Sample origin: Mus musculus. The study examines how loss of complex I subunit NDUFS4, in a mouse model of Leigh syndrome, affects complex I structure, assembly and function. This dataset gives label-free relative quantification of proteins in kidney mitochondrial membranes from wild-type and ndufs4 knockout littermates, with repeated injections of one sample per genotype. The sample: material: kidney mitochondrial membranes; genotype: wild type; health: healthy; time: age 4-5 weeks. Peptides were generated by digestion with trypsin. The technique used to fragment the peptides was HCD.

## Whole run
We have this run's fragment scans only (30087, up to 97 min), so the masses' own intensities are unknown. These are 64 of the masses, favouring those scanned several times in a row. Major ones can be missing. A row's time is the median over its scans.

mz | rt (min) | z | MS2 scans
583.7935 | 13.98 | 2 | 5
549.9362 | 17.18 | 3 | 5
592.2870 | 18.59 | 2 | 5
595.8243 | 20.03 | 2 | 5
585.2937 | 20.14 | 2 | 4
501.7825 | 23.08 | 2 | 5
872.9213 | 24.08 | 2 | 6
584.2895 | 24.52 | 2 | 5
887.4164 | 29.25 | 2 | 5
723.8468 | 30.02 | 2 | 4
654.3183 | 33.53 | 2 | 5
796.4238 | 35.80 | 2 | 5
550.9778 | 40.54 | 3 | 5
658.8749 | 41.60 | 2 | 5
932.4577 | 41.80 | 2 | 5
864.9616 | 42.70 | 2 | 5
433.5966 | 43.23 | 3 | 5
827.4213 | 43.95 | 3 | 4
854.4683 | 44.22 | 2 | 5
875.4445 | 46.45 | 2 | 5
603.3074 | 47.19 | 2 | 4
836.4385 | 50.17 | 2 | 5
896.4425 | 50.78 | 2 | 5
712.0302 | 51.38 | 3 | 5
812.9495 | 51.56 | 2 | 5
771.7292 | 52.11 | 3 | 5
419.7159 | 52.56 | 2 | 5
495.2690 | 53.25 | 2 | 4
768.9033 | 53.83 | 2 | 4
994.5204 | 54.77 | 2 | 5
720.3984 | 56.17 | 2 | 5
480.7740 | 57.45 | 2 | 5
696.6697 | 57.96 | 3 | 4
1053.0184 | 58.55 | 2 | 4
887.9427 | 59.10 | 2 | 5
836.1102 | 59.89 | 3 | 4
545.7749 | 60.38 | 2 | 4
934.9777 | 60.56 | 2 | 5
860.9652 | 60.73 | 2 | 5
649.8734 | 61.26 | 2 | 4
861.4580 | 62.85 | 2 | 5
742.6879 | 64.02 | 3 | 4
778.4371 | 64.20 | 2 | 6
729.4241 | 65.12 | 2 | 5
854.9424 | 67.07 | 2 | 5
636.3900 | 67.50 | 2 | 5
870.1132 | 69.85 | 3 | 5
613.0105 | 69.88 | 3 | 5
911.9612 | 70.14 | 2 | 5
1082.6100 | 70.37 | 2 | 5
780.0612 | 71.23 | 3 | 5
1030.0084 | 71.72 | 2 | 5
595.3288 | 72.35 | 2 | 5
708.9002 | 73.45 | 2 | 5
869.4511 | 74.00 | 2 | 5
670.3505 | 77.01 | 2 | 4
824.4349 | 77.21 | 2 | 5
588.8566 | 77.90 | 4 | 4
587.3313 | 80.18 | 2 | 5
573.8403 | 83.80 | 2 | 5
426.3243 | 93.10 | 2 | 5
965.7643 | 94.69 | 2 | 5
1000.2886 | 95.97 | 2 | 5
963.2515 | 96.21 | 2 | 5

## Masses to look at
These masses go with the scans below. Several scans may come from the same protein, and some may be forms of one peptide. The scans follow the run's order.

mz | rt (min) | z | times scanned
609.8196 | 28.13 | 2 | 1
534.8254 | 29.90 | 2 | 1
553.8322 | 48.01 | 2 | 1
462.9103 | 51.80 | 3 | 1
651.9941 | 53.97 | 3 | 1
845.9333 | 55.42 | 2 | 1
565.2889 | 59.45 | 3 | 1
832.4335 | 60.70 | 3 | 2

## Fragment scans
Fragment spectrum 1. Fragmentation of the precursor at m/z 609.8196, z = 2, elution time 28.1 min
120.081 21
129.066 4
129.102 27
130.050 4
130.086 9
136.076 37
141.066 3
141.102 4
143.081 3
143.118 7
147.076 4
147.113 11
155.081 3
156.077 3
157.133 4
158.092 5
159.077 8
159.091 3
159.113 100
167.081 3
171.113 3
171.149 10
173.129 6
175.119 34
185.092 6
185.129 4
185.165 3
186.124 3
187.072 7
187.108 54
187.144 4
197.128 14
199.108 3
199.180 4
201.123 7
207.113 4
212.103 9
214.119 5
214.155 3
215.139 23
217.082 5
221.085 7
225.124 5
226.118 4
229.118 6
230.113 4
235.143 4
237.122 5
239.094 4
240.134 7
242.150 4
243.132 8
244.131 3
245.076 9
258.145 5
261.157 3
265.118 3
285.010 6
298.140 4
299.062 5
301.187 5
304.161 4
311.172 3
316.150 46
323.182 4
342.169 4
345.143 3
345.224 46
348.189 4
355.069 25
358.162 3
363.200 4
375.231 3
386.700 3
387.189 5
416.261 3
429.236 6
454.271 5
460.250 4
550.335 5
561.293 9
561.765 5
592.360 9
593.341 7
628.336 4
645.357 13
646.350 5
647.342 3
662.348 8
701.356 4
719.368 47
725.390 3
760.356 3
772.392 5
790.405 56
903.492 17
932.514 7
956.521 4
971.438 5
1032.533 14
Proposed sequence: SVEIAGTTDGIR
Confidence in the match: 99%
Protein: Long-chain-fatty-acid--CoA ligase 1 (Acsl1, P41216)
Matched peaks:
129.066: int(AG)
141.066: int(GT-H2O)
143.118: int(GI-CO)
157.133: int(IA-CO)
158.092: y1-NH3
159.077: int(GT)
159.113: a2
171.113: int(GI)
175.119: y1
185.129: int(IA)
187.108: b2
201.123: int(VE-CO)
212.103: int(AGT-H2O)
215.139: int(EI-CO)
217.082: int(TD)
225.124: int(EI-H2O)
229.118: int(VE)
230.113: int(AGT)
242.150: int(IAG)
243.132: int(EI)
298.140: b3-H2O
316.150: b3
345.224: y3
386.700: y8-H2O++
387.189: y8-NH3++
429.236: b4
460.250: y4
561.293: y5
662.348: y6
701.356: y7-H2O
719.368: y7
772.392: y8-H2O
790.405: y8
903.492: y9
1032.533: y10

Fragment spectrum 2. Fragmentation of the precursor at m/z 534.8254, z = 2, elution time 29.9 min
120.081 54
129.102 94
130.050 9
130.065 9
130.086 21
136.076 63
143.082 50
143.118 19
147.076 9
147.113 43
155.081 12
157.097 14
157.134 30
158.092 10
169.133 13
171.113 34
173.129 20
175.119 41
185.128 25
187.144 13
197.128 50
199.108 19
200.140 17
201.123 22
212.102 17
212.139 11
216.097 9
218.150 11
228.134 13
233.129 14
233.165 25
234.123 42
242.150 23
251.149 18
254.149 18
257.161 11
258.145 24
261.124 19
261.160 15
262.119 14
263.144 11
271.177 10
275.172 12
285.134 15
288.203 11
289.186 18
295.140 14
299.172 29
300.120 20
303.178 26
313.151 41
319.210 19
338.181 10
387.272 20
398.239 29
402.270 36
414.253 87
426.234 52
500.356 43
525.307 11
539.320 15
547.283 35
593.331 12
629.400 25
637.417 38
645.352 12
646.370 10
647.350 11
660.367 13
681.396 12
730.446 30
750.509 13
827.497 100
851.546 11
Proposed sequence: AAVPTNIIAAK
Confidence in the match: 99%
Protein: V-type proton ATPase subunit H (Atp6v1h, Q8BVE3)
Matched peaks:
129.102: y1-H2O
130.086: y1-NH3
143.082: b2
147.113: y1
200.140: y2-H2O
201.123: y2-NH3
218.150: y2
242.150: b3
271.177: y3-H2O
289.186: y3
295.140: int(PTN-H2O)
313.151: int(PTN)
402.270: y4
414.253: y8++
426.234: int(PTNI)
539.320: int(PTNII)
629.400: y6
730.446: y7
827.497: y8

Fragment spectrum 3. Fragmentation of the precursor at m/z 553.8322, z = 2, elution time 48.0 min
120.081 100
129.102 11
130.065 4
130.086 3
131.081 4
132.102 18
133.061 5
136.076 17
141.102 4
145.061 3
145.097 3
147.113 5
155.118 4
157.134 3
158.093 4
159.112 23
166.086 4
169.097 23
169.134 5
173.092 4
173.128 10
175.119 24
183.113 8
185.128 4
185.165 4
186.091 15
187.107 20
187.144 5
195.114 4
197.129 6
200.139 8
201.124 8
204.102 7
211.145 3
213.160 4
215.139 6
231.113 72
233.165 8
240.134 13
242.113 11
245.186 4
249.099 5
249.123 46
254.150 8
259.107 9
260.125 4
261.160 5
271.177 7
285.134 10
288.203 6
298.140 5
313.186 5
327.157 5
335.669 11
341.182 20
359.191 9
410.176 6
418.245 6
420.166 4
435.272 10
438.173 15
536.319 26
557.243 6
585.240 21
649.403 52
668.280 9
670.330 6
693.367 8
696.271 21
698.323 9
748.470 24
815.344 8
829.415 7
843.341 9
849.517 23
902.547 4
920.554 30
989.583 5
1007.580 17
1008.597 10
Proposed sequence: VSATVLTFLR
Confidence in the match: 99%
Protein: Long-chain-fatty-acid--CoA ligase 1 (Acsl1, P41216)
Matched peaks:
120.081: imm F
145.097: int(AT-CO)
158.093: y1-NH3
159.112: a2
169.097: b2-H2O
173.092: int(AT)
173.128: int(TV-CO)
175.119: y1
183.113: int(TV-H2O)
185.165: int(VL-CO)
187.107: b2
187.144: int(LT-CO)
197.129: int(LT-H2O)
201.124: int(TV)
213.160: int(VL)
215.139: int(LT)
231.113: int(TF-H2O)
233.165: int(FL-CO)
240.134: b3-H2O
242.113: int(SAT-H2O)
249.123: int(TF)
260.125: int(SAT)
261.160: int(FL)
271.177: y2-NH3
288.203: y2
341.182: b4-H2O
359.191: b4
418.245: y3-NH3
435.272: y3
536.319: y4
649.403: y5
748.470: y6
849.517: y7
902.547: y8-H2O
920.554: y8
989.583: y9-H2O
1007.580: y9

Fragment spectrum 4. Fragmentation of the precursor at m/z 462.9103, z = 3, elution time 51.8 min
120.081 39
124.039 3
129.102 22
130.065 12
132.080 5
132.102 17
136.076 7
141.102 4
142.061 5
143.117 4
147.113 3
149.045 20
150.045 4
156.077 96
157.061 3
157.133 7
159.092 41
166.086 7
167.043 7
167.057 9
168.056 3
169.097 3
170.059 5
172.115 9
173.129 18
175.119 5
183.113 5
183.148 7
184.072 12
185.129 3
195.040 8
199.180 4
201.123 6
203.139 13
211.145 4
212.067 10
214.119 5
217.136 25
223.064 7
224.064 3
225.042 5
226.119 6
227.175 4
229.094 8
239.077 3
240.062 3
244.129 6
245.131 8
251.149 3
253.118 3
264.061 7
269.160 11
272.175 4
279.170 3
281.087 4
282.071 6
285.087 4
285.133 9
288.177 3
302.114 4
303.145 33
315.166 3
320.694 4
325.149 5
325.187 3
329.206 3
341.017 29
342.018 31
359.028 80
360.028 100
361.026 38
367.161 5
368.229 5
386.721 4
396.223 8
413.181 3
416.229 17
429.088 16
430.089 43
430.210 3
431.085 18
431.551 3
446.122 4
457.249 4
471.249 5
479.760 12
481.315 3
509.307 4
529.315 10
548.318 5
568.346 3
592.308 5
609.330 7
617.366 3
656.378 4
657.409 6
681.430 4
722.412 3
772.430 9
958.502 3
Proposed sequence: NNSLWDKLIFH
Confidence in the match: 99%
Protein: Long-chain-fatty-acid--CoA ligase 1 (Acsl1, P41216)
Matched peaks:
120.081: imm F
156.077: y1
159.092: imm W
212.067: b2-NH3
229.094: b2
285.133: y2-H2O
303.145: y2
315.166: int(NSL)
320.694: y5-NH3++
329.206: y5++
386.721: y6++
416.229: y3
430.210: int(WDK)
471.249: y7-NH3++
479.760: y7++
529.315: y4
657.409: y5
772.430: y6
958.502: y7

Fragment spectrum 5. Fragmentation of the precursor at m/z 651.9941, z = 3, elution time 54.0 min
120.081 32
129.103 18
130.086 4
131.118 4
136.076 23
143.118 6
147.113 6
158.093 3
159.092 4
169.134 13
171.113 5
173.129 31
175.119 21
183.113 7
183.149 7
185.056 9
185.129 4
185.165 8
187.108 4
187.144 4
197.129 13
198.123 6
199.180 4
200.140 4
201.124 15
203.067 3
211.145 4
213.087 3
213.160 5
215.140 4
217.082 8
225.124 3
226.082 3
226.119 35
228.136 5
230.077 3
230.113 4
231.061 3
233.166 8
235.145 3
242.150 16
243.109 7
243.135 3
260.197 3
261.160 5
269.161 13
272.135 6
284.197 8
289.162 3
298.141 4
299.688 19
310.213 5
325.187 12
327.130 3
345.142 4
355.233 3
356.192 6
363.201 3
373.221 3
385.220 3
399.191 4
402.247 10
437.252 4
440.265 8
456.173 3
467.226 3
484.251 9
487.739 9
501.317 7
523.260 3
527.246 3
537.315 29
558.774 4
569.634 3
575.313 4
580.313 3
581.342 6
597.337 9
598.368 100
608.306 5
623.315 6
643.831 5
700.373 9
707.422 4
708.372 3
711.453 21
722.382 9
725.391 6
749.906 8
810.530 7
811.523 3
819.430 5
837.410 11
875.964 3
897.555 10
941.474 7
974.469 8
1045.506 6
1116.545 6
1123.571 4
Proposed sequence: DDPQVLAVAAHDVGEYVR
Confidence in the match: 99%
Protein: V-type proton ATPase subunit H (Atp6v1h, Q8BVE3)
Matched peaks:
136.076: imm Y
158.093: y1-NH3
175.119: y1
203.067: a2
231.061: b2
437.252: y3
456.173: b4
487.739: y8++
523.260: y9++
558.774: y10++
575.313: y16+++
608.306: y11++
623.315: y5
643.831: y12++
700.373: y13++
722.382: y6
749.906: y14++
837.410: y7
974.469: y8
1045.506: y9
1116.545: y10

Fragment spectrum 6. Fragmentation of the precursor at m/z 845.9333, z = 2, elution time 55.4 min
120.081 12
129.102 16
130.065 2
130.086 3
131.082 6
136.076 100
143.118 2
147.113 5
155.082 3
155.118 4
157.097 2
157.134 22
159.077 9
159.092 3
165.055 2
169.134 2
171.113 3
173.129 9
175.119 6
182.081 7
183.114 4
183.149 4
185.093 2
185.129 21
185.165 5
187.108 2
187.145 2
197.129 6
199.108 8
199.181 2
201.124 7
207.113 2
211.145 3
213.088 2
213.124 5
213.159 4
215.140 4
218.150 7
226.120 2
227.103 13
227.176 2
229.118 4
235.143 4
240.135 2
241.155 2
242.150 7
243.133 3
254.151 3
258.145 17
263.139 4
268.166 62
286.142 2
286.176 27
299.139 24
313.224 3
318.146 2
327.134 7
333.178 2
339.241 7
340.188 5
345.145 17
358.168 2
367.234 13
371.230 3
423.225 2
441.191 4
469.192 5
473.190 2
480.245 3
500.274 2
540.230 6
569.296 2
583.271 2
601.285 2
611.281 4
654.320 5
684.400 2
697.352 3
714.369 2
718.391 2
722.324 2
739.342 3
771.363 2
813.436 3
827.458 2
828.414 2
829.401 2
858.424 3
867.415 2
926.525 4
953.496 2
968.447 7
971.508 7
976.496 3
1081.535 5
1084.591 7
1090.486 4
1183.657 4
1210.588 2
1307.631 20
Proposed sequence: SAVLEDDKLLVYYY
Confidence in the match: 98%
Protein: Long-chain-fatty-acid--CoA ligase 1 (Acsl1, P41216)
Matched peaks:
131.082: a2
136.076: imm Y
159.077: b2
182.081: y1
240.135: b3-H2O
258.145: b3
327.134: y2-H2O
345.145: y2
371.230: b4
473.190: int(LEDD)
500.274: b5
858.424: b8
953.496: b9-H2O
971.508: b9
1084.591: b10
1183.657: b11

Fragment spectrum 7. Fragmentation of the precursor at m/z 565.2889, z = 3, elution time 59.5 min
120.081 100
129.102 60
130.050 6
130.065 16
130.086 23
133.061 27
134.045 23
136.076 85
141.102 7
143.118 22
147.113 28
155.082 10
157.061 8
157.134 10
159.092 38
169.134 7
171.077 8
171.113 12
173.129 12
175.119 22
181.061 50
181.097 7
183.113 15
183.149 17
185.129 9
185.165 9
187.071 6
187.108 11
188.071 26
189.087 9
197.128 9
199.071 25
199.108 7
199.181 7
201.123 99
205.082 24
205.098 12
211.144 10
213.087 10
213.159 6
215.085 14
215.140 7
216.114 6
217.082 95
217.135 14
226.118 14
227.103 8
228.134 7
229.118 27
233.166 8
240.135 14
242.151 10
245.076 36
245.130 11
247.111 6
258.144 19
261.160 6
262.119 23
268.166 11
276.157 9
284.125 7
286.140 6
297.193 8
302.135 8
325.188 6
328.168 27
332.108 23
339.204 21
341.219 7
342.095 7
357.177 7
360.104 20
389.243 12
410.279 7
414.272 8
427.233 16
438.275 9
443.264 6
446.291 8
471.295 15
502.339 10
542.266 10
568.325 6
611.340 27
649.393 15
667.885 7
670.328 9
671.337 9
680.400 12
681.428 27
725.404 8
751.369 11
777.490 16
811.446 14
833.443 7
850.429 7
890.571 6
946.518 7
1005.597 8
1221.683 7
Proposed sequence: DEDISEDIKFLLEK
Confidence in the match: 99%
Protein: V-type proton ATPase subunit H (Atp6v1h, Q8BVE3)
Matched peaks:
120.081: imm F
129.102: y1-H2O
130.086: y1-NH3
147.113: y1
217.082: a2
245.076: b2
258.144: y2-H2O
276.157: y2
332.108: a3
342.095: b3-H2O
360.104: b3
389.243: y3
502.339: int(IKFL)
611.340: y10++
649.393: y5
667.885: y11++
725.404: y12++
777.490: y6
890.571: y7
1005.597: y8
1221.683: y10

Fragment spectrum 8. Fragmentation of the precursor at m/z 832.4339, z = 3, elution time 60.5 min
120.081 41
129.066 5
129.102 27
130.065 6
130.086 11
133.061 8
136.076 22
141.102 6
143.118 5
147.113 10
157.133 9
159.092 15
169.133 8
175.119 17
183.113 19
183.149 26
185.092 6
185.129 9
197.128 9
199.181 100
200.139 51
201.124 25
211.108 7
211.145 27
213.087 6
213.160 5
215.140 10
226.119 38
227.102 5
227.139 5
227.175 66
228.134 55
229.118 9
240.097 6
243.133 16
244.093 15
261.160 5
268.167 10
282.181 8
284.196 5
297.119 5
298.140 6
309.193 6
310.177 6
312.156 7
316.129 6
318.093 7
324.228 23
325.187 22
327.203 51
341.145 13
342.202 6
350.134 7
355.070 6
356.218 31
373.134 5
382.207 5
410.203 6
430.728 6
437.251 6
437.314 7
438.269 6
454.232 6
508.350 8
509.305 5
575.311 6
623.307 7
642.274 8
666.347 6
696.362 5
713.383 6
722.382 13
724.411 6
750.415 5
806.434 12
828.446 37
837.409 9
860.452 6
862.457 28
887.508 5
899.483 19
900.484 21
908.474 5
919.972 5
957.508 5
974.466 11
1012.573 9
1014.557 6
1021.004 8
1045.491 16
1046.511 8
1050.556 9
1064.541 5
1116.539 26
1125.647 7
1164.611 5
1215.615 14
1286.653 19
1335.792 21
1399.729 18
Compared with scan 5, the neutral mass is about 541.32 Da heavier. The peaks in common include that scan's y1, y3, y5, y6, y7, y8, y9 and y10.
Proposed sequence: LLEVSDDPQVLAVAAHDVGEYVR
Confidence in the match: 99%
Protein: V-type proton ATPase subunit H (Atp6v1h, Q8BVE3)
Matched peaks:
136.076: imm Y
175.119: y1
199.181: a2
227.175: b2
284.196: int(VLA)
312.156: y5++
318.093: int(SDD)
325.187: int(PQV)
341.145: int(DPQ)
342.202: int(LEV)
350.134: int(GEY)
356.218: b3
410.203: y7-H2O++
437.251: y3
438.269: int(PQVL)
509.305: int(PQVLA)
623.307: y5
722.382: y6
837.409: y7
862.457: y16++
919.972: y17++
974.466: y8
1021.004: y19++
1045.491: y9
1116.539: y10
1215.615: y11
1286.653: y12
1399.729: y13

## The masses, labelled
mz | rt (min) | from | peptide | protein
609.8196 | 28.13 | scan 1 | SVEIAGTTDGIR | Acsl1
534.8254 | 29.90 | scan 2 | AAVPTNIIAAK | Atp6v1h
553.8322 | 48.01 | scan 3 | VSATVLTFLR | Acsl1
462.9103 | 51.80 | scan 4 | NNSLWDKLIFH | Acsl1
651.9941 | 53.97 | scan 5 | DDPQVLAVAAHDVGEYVR | Atp6v1h
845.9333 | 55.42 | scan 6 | SAVLEDDKLLVYYY | Acsl1
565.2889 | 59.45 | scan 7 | DEDISEDIKFLLEK | Atp6v1h
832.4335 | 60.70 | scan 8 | LLEVSDDPQVLAVAAHDVGEYVR | Atp6v1h

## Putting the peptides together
- Scans 1, 3, 4 and 6: 4 peptides of Long-chain-fatty-acid--CoA ligase 1 (Acsl1, P41216). These scans cover residues 61-72, 74-87, 409-419 and 439-448 of its 699 residues.
- Scans 2, 5, 7 and 8: 4 peptides of V-type proton ATPase subunit H (Atp6v1h, Q8BVE3). These scans cover residues 12-22, 328-341 and 397-419 of its 483 residues.